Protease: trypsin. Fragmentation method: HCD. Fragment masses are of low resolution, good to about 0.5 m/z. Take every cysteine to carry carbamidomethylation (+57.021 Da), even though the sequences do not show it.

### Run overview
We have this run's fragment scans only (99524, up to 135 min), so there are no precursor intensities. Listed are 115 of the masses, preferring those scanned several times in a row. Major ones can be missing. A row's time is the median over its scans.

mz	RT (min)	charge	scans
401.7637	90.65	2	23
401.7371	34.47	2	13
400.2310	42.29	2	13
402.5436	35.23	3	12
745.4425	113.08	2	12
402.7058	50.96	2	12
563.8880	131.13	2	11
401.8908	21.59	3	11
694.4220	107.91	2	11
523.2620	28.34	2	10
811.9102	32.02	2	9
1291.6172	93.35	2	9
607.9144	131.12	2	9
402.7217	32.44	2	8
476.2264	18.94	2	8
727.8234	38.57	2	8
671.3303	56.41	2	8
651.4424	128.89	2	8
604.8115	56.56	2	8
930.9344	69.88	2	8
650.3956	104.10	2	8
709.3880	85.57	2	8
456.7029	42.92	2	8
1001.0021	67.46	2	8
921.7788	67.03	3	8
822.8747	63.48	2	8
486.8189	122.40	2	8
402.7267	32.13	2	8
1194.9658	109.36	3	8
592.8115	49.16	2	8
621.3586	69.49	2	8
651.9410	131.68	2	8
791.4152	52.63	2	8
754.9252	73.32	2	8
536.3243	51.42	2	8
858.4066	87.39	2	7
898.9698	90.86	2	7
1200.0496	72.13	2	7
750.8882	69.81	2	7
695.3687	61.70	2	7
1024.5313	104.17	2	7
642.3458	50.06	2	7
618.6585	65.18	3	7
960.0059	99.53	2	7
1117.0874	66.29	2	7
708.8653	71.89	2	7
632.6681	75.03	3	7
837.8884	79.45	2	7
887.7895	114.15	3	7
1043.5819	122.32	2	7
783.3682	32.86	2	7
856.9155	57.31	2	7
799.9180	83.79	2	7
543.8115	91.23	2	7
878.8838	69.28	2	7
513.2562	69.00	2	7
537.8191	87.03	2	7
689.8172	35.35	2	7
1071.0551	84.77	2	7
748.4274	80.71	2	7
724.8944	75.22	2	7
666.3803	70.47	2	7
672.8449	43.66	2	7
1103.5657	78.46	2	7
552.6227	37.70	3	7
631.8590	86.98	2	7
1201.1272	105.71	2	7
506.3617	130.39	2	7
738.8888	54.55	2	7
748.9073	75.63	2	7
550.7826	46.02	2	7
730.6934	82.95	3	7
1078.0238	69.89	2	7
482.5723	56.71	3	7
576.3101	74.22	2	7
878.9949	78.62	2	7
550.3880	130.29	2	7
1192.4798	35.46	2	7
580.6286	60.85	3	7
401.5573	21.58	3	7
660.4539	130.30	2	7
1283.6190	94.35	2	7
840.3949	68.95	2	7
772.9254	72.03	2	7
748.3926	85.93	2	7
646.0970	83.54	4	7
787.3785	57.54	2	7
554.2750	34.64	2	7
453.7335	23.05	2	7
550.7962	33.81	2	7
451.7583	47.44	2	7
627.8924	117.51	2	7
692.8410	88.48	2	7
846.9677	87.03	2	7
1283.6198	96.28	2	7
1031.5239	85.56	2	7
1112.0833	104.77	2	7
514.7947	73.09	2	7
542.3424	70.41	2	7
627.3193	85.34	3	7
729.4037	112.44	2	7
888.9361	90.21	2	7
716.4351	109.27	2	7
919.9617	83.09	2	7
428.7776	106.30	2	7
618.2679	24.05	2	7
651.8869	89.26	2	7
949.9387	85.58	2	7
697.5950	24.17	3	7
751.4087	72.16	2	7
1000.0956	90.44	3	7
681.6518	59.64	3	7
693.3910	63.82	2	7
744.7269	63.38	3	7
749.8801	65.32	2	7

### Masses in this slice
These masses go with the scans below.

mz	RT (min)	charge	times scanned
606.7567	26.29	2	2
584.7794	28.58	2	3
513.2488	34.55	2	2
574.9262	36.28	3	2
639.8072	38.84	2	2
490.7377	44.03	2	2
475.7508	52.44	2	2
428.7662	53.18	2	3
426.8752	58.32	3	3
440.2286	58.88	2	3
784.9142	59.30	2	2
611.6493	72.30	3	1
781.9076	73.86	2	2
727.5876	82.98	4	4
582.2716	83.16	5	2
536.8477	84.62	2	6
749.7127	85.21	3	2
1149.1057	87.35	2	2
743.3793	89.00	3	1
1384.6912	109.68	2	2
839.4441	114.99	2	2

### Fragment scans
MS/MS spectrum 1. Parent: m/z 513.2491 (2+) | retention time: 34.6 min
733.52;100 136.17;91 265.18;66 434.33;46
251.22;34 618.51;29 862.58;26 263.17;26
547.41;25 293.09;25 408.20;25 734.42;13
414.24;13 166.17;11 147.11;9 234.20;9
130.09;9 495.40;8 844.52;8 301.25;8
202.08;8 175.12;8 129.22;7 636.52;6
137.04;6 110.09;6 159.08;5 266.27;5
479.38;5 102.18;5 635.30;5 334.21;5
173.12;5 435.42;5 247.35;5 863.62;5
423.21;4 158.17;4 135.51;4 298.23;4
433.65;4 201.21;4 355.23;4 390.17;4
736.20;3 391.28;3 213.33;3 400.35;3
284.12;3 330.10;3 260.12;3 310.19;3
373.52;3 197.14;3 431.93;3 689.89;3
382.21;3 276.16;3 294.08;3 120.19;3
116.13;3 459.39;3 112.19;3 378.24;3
What each peak is: y1-NH3 = 158.17 | y1 = 175.12 | a2 = 265.18 | b2 = 293.09 | b3-H2O = 390.17 | b3 = 408.20 | y4 = 434.33 | y4+i = 435.42 | b4 = 479.38 | y5 = 547.41 | y6 = 618.51 | y7 = 733.52 | y7+i = 734.42 | y8-H2O = 844.52 | y8 = 862.58 | y8+i = 863.62
Top hit: YEDALSTAR
Confidence: 99%

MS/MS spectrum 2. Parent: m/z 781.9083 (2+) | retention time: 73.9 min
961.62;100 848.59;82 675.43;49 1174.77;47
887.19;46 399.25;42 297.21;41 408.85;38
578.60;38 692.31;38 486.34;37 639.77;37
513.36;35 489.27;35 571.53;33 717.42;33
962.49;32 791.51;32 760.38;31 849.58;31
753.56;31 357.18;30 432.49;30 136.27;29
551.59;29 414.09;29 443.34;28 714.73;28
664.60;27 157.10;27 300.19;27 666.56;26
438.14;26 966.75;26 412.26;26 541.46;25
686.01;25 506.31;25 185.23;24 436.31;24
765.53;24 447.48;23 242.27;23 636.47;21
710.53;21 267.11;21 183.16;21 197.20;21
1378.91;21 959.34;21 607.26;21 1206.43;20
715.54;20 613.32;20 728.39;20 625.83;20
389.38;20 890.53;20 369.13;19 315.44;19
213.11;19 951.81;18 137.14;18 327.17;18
What each peak is: a2 = 157.10 | b2 = 185.23 | b3 = 242.27 | b4 = 389.38 | b5-NH3 = 486.34 | y4 = 506.31 | y6 = 664.60 | y8 = 848.59 | y8+i = 849.58 | y9 = 961.62 | y9+i = 962.49 | y11 = 1174.77 | y13 = 1378.91
Top hit: ALGM[+15.9949]NVIALASTEEK
Confidence: 99%

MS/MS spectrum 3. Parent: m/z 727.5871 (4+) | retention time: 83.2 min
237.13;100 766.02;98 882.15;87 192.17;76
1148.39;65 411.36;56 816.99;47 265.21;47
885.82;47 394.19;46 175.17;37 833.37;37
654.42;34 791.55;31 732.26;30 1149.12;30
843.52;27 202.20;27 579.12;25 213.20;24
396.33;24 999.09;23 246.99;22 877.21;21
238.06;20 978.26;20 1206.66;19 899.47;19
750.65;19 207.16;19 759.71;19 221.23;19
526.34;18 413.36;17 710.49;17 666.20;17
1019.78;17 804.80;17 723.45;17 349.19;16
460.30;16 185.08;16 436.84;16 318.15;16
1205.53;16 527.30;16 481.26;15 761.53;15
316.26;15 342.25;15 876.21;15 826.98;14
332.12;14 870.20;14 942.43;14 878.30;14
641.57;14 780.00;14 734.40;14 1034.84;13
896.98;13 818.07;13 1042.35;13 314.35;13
What each peak is: y1 = 175.17 | a2 = 237.13 | b2 = 265.21 | y6²⁺ = 396.33 | y3 = 411.36 | b4-H2O = 481.26 | y4 = 526.34 | y5 = 654.42 | b6 = 710.49 | y12²⁺ = 732.26 | y20³⁺ = 766.02 | y6 = 791.55 | y14²⁺ = 816.99 | b22³⁺ = 833.37 | y23³⁺ = 882.15 | y15²⁺ = 885.82 | y18²⁺ = 1042.35 | y20²⁺ = 1148.39 | y10 or y21²⁺ = 1205.53
Top hit: YTFSNPDEALHAVEQGEIDHQDHVR
Confidence: 99%

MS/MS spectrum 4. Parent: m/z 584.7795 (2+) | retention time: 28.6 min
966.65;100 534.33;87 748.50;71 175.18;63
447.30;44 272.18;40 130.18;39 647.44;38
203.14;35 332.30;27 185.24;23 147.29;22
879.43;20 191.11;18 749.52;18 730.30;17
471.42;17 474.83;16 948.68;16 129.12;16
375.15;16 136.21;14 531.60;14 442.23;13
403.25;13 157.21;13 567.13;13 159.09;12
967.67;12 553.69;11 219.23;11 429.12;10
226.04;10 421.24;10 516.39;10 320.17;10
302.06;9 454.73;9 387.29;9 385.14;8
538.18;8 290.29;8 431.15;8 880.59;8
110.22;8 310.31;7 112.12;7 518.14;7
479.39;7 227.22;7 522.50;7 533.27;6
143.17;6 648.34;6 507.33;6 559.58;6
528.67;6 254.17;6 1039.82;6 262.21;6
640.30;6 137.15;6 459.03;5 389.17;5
What each peak is: y1-H2O = 129.12 | y1-NH3 = 130.18 | y1 = 147.29 | a2 = 175.18 | b2-H2O = 185.24 | b2 = 203.14 | a3 = 262.21 | b3-H2O = 272.18 | b3 = 290.29 | y3 = 332.30 | b4-H2O = 403.25 | b4 = 421.24 | y4 = 447.30 | y9-H2O²⁺ = 474.83 | y5-H2O = 516.39 | b5 = 522.50 | y5 = 534.33 | y6 = 647.44 | y6+i = 648.34 | y7 = 748.50 | y7+i = 749.52 | y8 = 879.43 | y8+i = 880.59 | y9 = 966.65 | y9+i = 967.67
Top hit: TTSMTLSN[+0.9840]GQK
Confidence: 98%

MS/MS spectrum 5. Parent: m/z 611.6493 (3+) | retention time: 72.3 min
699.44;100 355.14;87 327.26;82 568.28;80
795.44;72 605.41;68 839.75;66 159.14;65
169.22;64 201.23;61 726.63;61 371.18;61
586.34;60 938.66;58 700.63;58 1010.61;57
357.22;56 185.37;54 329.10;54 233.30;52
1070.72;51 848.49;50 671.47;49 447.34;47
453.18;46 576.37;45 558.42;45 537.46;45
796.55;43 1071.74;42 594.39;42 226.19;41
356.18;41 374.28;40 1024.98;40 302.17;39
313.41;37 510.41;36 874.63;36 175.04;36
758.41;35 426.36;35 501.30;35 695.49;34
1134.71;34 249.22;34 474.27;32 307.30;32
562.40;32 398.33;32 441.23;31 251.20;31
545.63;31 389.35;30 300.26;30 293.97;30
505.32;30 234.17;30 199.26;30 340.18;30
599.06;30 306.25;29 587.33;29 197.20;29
What each peak is: y1 = 175.04 | a3 = 357.22 | y3 = 371.18 | b5 = 586.34 | b5+i = 587.33 | y5 = 605.41 | b6 = 699.44 | b6+i = 700.63 | b9 = 1010.61 | y10 = 1134.71
Top hit: DRINSIPVDAM[+15.9949]FSPVR
Confidence: 99%

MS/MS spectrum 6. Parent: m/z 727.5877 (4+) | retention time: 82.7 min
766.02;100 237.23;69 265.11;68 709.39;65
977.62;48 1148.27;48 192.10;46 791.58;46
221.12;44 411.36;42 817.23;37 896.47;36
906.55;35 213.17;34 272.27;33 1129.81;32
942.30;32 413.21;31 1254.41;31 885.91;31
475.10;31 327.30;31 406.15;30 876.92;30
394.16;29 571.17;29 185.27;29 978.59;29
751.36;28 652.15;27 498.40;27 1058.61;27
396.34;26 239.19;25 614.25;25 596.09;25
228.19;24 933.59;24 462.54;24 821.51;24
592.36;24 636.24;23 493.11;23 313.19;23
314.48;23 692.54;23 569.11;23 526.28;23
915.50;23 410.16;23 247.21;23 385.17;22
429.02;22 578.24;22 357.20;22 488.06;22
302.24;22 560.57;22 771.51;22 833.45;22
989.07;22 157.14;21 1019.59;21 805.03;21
Same precursor as scan 3. The peaks in common include scan 3's y3, y4, y6, y6²⁺, y14²⁺, y15²⁺, y20²⁺ and y20³⁺.
What each peak is: y1-H2O = 157.14 | a2 = 237.23 | b2-H2O = 247.21 | b2 = 265.11 | y6²⁺ = 396.34 | y3 = 411.36 | y4 = 526.28 | y17³⁺ = 652.15 | b6-H2O = 692.54 | y20³⁺ = 766.02 | y6 = 791.58 | y14²⁺ = 817.23 | y15²⁺ = 885.91 | y7 = 906.55 | y16²⁺ = 942.30 | y17²⁺ = 977.62 | y8 = 1019.59 | y20²⁺ = 1148.27
Top hit: YTFSNPDEALHAVEQGEIDHQDHVR
Confidence: 99%

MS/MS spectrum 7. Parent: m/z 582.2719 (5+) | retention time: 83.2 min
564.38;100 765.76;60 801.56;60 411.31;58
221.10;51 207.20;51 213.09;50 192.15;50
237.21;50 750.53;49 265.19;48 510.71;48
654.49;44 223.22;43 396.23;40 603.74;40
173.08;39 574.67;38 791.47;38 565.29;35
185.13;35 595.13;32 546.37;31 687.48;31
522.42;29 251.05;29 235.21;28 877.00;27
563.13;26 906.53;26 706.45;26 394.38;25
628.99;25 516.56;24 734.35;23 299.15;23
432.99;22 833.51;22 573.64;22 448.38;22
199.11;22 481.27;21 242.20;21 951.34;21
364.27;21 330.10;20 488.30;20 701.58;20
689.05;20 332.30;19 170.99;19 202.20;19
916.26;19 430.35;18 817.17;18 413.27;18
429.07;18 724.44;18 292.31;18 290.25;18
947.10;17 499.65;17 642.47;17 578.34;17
Same neutral mass as scan 6, in a different charge state and at about the same time. The peaks in common include scan 6's b2, y3, y6, y7, y14²⁺ and y20³⁺.
What each peak is: a2 = 237.21 | b2 = 265.19 | y3 = 411.31 | b4-H2O = 481.27 | y5 = 654.49 | y20³⁺ = 765.76 | y6 = 791.47 | y14²⁺ = 817.17 | y7 = 906.53
Top hit: YTFSNPDEALHAVEQGEIDHQDHVR
Confidence: 99%

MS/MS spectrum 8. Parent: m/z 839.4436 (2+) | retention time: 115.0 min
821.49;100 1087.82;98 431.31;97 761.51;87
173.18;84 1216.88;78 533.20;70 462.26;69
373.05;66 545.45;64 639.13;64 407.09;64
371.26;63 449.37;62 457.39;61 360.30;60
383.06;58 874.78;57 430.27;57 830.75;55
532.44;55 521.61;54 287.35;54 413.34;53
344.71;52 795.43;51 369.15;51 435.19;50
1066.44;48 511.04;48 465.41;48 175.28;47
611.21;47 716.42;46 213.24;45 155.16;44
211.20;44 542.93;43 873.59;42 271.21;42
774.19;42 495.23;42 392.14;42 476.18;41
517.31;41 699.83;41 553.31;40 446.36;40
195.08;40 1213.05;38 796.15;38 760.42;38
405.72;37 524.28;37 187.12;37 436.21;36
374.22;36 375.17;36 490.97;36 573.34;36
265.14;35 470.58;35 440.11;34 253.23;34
What each peak is: a2 = 173.18 | y1 = 175.28 | a3 = 287.35 | y4 or b4 = 462.26 | y5 = 533.20 | b5-H2O = 573.34 | y7 = 760.42 | precursor-H2O²⁺ = 830.75 | y8 = 873.59 | y10 = 1087.82 | y11 or b11 = 1216.88
Top hit: TVNFETILQVATEGR
Confidence: 99%

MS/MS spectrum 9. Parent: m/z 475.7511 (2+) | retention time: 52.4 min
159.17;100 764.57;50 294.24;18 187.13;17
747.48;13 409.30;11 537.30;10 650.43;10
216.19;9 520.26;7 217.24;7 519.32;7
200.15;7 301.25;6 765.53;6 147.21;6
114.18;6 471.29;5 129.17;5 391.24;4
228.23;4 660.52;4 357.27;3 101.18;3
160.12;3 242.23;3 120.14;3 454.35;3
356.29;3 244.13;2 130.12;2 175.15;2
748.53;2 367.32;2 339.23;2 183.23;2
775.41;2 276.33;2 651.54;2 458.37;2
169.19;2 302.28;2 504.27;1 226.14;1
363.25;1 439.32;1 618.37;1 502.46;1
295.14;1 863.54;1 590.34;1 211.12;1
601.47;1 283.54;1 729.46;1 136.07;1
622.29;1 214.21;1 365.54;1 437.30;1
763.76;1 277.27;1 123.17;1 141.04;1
What each peak is: immonium F = 120.14 | y1-H2O = 129.17 | y1 = 147.21 | a2 = 159.17 | b2 = 187.13 | y2 = 294.24 | b3 = 301.25 | y3-H2O = 391.24 | y3 = 409.30 | y4-H2O = 519.32 | y4-NH3 = 520.26 | y4 = 537.30 | y5 = 650.43 | y5+i = 651.54 | y6-NH3 = 747.48 | y6-NH3+i = 748.53 | y6 = 764.57 | y6+i = 765.53
Top hit: SVNLQDFK
Confidence: 99%

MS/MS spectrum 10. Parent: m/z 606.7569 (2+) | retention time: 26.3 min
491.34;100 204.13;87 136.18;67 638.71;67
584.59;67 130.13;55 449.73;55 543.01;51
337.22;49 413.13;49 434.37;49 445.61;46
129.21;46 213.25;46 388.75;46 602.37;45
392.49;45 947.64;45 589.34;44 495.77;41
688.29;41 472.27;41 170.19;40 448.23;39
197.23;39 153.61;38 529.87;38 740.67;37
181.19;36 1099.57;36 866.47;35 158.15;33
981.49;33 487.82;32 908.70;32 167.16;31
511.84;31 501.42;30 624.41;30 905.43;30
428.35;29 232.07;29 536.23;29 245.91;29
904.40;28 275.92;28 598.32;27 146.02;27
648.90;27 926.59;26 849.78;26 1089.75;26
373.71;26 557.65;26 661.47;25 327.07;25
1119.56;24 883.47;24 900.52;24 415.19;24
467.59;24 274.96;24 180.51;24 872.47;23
What each peak is: a2 = 204.13 | b2 = 232.07 | y4 = 434.37 | y5 = 491.34 | y6 = 638.71 | y8 = 866.47 | y9 = 981.49
Top hit: CADNNFGTGTR
Confidence: 99%

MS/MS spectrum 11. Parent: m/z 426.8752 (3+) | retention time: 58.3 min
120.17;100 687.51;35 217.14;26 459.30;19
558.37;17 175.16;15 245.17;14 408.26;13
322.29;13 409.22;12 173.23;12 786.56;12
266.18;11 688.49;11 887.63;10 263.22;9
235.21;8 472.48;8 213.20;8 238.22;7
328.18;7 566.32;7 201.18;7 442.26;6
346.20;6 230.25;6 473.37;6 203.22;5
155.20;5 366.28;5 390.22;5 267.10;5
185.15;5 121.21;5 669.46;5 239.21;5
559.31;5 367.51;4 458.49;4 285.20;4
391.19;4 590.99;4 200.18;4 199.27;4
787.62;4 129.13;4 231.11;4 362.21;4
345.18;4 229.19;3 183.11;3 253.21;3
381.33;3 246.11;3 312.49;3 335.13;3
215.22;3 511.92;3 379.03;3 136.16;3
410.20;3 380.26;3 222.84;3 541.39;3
What each peak is: immonium F = 120.17 | y1 = 175.16 | a2 = 235.21 | b2-H2O = 245.17 | b2 = 263.22 | y2 = 322.29 | y3 = 459.30 | y4-NH3 = 541.39 | y4 = 558.37 | y4+i = 559.31 | y5-H2O = 669.46 | y5 = 687.51 | y5+i = 688.49 | y6 = 786.56 | y6+i = 787.62 | y7 = 887.63
Top hit: FDETVEVHFR
Confidence: 99%

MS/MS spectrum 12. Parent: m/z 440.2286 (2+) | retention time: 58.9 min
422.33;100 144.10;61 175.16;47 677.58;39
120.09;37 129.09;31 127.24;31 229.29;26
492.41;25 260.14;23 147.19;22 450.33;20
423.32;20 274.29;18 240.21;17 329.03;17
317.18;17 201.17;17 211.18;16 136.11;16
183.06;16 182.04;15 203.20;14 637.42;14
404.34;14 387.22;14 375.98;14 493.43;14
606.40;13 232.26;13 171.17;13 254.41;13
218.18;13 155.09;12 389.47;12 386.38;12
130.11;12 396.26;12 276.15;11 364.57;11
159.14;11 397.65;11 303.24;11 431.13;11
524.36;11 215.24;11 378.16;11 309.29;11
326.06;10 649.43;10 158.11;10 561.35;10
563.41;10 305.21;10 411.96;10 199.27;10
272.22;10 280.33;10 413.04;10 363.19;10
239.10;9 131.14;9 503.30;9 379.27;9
What each peak is: immonium F = 120.09 | y1 or a2 = 175.16 | b2 = 203.20 | y3 = 303.24 | b3 = 317.18 | y4 = 450.33 | y5 = 563.41 | y6 = 677.58
Top hit: AMNLFGAR
Confidence: 85%
Alternative assignments: MAANAFVR (10%)
Different peptides fit this precursor.

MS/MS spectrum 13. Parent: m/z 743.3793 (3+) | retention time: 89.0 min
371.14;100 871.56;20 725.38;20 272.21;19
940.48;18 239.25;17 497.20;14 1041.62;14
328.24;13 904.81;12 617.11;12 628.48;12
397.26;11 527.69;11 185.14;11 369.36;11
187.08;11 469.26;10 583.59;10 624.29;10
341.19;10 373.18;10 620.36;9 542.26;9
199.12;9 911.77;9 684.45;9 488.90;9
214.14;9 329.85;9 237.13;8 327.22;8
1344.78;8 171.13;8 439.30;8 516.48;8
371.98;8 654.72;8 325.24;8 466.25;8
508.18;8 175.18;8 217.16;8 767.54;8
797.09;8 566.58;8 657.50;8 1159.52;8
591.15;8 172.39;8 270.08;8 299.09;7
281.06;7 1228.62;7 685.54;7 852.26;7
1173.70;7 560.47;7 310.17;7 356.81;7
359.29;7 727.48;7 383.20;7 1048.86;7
What each peak is: y3²⁺ = 175.18 | b3²⁺ = 185.14 | y4²⁺ = 239.25 | b2 = 272.21 | a3 = 341.19 | b3 = 369.36 | b7²⁺ = 371.14 | y5-H2O = 516.48 | b10²⁺ = 566.58 | b11²⁺ = 617.11 | b17²⁺ = 940.48 | b19²⁺ = 1041.62 | y11 = 1228.62
Top hit: RDPASLTKMMTSYVIGQAMK
Confidence: 40%

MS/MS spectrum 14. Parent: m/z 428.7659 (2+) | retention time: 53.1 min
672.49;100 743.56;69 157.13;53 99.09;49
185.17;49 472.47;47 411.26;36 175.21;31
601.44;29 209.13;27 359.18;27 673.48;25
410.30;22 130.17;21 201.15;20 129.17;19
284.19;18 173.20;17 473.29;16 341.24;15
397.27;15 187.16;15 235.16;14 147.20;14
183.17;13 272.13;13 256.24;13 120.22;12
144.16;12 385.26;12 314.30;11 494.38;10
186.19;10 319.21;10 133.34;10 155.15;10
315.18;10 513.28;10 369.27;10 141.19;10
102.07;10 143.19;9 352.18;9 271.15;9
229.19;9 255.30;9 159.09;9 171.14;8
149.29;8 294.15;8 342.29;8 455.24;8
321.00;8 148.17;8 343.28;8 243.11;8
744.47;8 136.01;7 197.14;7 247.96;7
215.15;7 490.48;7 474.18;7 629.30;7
What each peak is: a2 = 157.13 | y1 = 175.21 | b2 = 185.17 | b3 = 256.24 | y3 = 359.18 | b4 = 385.26 | y4 = 472.47 | y4+i = 473.29 | y5 = 601.44 | y6 = 672.49 | y6+i = 673.48 | y7 = 743.56 | y7+i = 744.47
Top hit: LAAELALR
Confidence: 95%

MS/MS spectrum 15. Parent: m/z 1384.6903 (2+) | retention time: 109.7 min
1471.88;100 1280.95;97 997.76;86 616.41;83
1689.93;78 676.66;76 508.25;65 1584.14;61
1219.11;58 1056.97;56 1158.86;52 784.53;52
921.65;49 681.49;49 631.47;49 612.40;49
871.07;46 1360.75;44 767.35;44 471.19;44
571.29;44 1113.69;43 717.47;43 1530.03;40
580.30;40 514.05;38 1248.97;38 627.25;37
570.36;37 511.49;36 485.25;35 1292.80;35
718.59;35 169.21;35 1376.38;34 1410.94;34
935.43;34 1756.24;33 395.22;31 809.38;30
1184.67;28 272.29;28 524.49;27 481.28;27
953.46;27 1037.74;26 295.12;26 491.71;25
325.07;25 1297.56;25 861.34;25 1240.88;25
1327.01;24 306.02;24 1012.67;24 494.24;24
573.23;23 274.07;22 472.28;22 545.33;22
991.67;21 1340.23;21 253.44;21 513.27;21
What each peak is: b6 = 485.25 | b7-H2O = 524.49 | y5 = 545.33 | y6 = 616.41 | b10 = 784.53 | y18²⁺ = 935.43 | b12 = 1012.67 | b13 = 1113.69 | b14 = 1184.67 | b15 = 1297.56 | b16 = 1410.94 | y15 = 1584.14 | y17 = 1756.24
Top hit: LGAGDAGGNADITAILEAPSIEDAEVAAR at M+1
Confidence: 80%

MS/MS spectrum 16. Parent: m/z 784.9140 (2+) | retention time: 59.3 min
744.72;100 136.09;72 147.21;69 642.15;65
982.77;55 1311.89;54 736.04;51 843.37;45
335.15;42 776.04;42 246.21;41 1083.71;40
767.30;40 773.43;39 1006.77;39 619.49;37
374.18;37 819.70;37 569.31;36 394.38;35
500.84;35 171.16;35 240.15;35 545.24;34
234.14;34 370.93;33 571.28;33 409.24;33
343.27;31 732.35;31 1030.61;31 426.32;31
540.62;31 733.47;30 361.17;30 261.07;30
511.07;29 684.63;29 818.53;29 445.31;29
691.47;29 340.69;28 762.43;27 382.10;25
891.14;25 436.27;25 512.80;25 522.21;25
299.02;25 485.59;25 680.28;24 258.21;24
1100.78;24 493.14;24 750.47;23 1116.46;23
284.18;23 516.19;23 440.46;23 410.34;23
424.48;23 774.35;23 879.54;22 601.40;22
What each peak is: immonium Y = 136.09 | y1 = 147.21 | y2 = 246.21 | b2 = 258.21 | y3 = 409.24 | b7²⁺ = 440.46 | y4 = 522.21 | y5-H2O = 601.40 | y5 = 619.49 | b6 = 750.47 | precursor-H2O²⁺ = 776.04 | y7 = 819.70 | b7 = 879.54 | y8 = 982.77 | y9 = 1083.71 | y11 = 1311.89
Top hit: EKDLTYEAPLYVK
Confidence: 99%

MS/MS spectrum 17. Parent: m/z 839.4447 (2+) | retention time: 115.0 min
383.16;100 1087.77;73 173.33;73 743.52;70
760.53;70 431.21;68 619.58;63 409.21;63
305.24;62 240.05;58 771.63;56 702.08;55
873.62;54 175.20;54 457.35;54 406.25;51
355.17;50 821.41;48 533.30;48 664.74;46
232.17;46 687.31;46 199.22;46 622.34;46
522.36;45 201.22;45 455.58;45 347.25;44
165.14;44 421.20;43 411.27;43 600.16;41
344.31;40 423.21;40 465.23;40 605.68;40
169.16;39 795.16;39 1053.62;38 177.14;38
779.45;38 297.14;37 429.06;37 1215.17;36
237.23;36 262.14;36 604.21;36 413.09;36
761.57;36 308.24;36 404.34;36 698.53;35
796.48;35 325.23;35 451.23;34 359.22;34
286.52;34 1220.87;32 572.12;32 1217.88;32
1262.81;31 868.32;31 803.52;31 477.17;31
The same precursor as scan 8 and at about the same time. Recurring here: scan 8's y1, y5, y7, y8 and y10.
What each peak is: a2 = 173.33 | y1 = 175.20 | b2 = 201.22 | y2 = 232.17 | y5 = 533.30 | y7 = 760.53 | y7+i = 761.57 | y8 = 873.62 | y10 = 1087.77
Top hit: TVNFETILQVATEGR
Confidence: 99%

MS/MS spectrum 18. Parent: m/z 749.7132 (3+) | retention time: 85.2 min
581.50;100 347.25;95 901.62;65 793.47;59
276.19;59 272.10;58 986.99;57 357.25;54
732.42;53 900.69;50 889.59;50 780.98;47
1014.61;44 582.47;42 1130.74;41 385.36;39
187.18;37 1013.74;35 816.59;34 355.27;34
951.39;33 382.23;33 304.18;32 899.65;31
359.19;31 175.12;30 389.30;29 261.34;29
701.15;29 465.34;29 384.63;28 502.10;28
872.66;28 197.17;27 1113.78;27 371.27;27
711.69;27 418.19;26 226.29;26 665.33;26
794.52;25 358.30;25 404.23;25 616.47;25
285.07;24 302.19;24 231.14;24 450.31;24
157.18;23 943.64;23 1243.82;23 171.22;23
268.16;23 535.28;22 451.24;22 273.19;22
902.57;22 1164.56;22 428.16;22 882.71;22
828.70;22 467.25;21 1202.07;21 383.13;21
What each peak is: b3 = 276.19 | b4 = 347.25 | y3 = 355.27 | y4-NH3 = 467.25 | y5 = 581.50 | y5+i = 582.47 | b7 = 616.47 | b21³⁺ or y20-H2O³⁺ = 701.15 | y14²⁺ = 780.98 | y7 = 793.47 | y7+i = 794.52 | y15²⁺ = 816.59 | b18²⁺ = 882.71 | y17²⁺ = 901.62 | y18²⁺ = 951.39 | y19²⁺ = 986.99 | y10 = 1130.74 | y11 = 1243.82
Top hit: AGM[+15.9949]AVGLAGLFIEAHPDPEHAK
Confidence: 99%

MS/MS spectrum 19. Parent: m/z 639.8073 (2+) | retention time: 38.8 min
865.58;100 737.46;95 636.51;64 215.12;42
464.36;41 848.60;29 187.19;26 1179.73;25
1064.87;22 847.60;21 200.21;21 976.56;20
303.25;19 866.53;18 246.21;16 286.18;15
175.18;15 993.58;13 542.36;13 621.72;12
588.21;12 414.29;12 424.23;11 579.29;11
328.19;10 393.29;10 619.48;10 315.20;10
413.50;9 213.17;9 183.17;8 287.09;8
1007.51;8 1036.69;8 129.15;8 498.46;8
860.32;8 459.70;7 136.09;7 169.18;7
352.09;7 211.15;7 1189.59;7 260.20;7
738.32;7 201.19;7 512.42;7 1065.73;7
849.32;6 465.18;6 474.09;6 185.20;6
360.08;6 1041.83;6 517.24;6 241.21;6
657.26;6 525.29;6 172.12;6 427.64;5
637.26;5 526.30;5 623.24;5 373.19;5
What each peak is: y1 = 175.18 | a2 = 187.19 | b2 = 215.12 | y2 = 246.21 | b3 = 286.18 | y3 = 393.29 | b4 = 414.29 | y4 = 464.36 | y4+i = 465.18 | b5-NH3 = 525.29 | b5 = 542.36 | y5 = 579.29 | y6 = 636.51 | y7 = 737.46 | y7+i = 738.32 | y8 = 865.58 | y8+i = 866.53 | y9-NH3 = 976.56 | y9 = 993.58 | y11 = 1179.73
Top hit: VDAQQTGDAFAR
Confidence: 99%

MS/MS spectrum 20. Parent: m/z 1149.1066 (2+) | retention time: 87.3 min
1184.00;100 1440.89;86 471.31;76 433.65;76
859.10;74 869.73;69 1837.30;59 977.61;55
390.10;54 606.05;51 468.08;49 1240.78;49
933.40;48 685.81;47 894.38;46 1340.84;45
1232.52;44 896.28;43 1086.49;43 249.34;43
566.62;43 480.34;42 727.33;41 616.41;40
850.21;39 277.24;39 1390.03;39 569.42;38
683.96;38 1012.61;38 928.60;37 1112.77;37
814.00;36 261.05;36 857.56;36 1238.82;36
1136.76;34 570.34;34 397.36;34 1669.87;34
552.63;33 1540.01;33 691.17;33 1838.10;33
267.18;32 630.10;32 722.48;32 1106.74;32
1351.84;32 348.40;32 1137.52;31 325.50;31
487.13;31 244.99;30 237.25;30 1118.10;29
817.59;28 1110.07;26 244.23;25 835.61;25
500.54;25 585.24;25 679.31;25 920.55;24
What each peak is: y2 = 244.23 | a2 = 249.34 | b2 = 277.24 | y7 = 727.33 | b8 = 857.56 | y11 = 1112.77 | y12 = 1184.00 | y13 = 1240.78 | y15 = 1440.89 | y19 = 1837.30 | y19+i = 1838.10
Top hit: YILAPEGLTVGATVNAGPEAEPK
Confidence: 90%

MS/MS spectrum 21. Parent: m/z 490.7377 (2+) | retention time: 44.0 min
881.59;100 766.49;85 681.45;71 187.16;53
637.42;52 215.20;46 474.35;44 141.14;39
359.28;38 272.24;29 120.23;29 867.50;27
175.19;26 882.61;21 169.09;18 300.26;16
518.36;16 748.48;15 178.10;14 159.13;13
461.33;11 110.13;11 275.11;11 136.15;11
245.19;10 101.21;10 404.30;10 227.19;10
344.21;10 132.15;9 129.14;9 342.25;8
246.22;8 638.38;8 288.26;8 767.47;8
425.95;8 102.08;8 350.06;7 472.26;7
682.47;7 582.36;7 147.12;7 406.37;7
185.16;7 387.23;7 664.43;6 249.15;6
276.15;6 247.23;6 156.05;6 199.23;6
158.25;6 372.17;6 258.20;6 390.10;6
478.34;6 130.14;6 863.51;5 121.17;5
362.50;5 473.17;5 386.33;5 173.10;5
What each peak is: immonium Y = 136.15 | y1-NH3 = 158.25 | y1 = 175.19 | a2 = 187.16 | b2 = 215.20 | y2 = 288.26 | y3-NH3 = 342.25 | b3 = 344.21 | y3 = 359.28 | y4 = 474.35 | y5 = 637.42 | y5+i = 638.38 | y6-H2O = 748.48 | y6 = 766.49 | y6+i = 767.47 | y7-H2O = 863.51 | y7 = 881.59 | y7+i = 882.61
Top hit: VDEYDALR
Confidence: 99%

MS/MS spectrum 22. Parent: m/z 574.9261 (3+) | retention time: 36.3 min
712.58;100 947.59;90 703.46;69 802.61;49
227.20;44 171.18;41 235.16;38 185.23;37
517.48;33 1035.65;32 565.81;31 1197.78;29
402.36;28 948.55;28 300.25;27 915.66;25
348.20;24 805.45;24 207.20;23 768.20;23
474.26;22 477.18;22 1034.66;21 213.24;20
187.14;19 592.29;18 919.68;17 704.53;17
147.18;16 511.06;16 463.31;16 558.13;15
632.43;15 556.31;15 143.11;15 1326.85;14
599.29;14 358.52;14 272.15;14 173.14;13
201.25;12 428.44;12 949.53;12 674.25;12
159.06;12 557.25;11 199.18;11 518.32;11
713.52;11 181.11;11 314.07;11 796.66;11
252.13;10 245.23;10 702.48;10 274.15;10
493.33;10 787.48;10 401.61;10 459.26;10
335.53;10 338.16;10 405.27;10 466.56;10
What each peak is: a2 = 143.11 | y1 = 147.18 | b2 = 171.18 | b3 = 300.25 | b8-H2O²⁺ = 428.44 | y7²⁺ = 474.26 | y4 = 592.29 | y9²⁺ = 599.29 | y5-H2O or y11-H2O²⁺ = 703.46 | y11²⁺ = 712.58 | y13-H2O²⁺ = 796.66 | y13²⁺ = 805.45 | y7 = 947.59 | y7+i = 948.55 | y8 = 1034.66 | y9 = 1197.78 | y10 = 1326.85
Top hit: LGEPEYSPEECREK
Confidence: 99%

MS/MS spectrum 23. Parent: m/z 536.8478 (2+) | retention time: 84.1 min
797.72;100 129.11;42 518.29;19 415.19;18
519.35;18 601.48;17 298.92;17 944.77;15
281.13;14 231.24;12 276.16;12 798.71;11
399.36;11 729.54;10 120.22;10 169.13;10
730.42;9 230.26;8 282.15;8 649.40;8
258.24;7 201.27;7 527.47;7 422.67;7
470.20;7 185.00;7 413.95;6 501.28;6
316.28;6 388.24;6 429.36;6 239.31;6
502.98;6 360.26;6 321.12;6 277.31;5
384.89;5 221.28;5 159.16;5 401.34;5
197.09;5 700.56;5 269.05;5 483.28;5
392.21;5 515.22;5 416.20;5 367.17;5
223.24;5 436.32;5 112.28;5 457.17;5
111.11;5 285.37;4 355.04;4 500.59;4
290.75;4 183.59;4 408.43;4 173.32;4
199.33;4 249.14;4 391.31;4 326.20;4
What each peak is: immonium F = 120.22 | b2-H2O = 258.24 | b2 = 276.16 | y7²⁺ = 399.36 | y3 = 401.34 | y5 = 601.48 | y6 = 700.56 | y7 = 797.72 | y7+i = 798.71 | y8 = 944.77
Top hit: KFPVSLLLR
Confidence: 99%

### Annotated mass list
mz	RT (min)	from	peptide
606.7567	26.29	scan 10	CADNNFGTGTR
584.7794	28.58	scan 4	TTSMTLSN[+0.9840]GQK
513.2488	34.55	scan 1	YEDALSTAR
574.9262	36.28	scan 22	LGEPEYSPEECREK
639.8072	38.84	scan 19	VDAQQTGDAFAR
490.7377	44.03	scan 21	VDEYDALR
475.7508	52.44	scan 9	SVNLQDFK
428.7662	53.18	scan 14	LAAELALR
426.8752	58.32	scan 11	FDETVEVHFR
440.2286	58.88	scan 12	AMNLFGAR
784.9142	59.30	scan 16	EKDLTYEAPLYVK
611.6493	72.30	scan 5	DRINSIPVDAM[+15.9949]FSPVR
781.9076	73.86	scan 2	ALGM[+15.9949]NVIALASTEEK
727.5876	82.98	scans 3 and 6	YTFSNPDEALHAVEQGEIDHQDHVR
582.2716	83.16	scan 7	YTFSNPDEALHAVEQGEIDHQDHVR
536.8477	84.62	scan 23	KFPVSLLLR
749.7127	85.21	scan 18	AGM[+15.9949]AVGLAGLFIEAHPDPEHAK
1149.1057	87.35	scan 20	YILAPEGLTVGATVNAGPEAEPK
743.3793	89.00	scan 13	RDPASLTKMMTSYVIGQAMK (only a guess)
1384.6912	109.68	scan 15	LGAGDAGGNADITAILEAPSIEDAEVAAR at M+1 (uncertain)
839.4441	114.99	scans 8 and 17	TVNFETILQVATEGR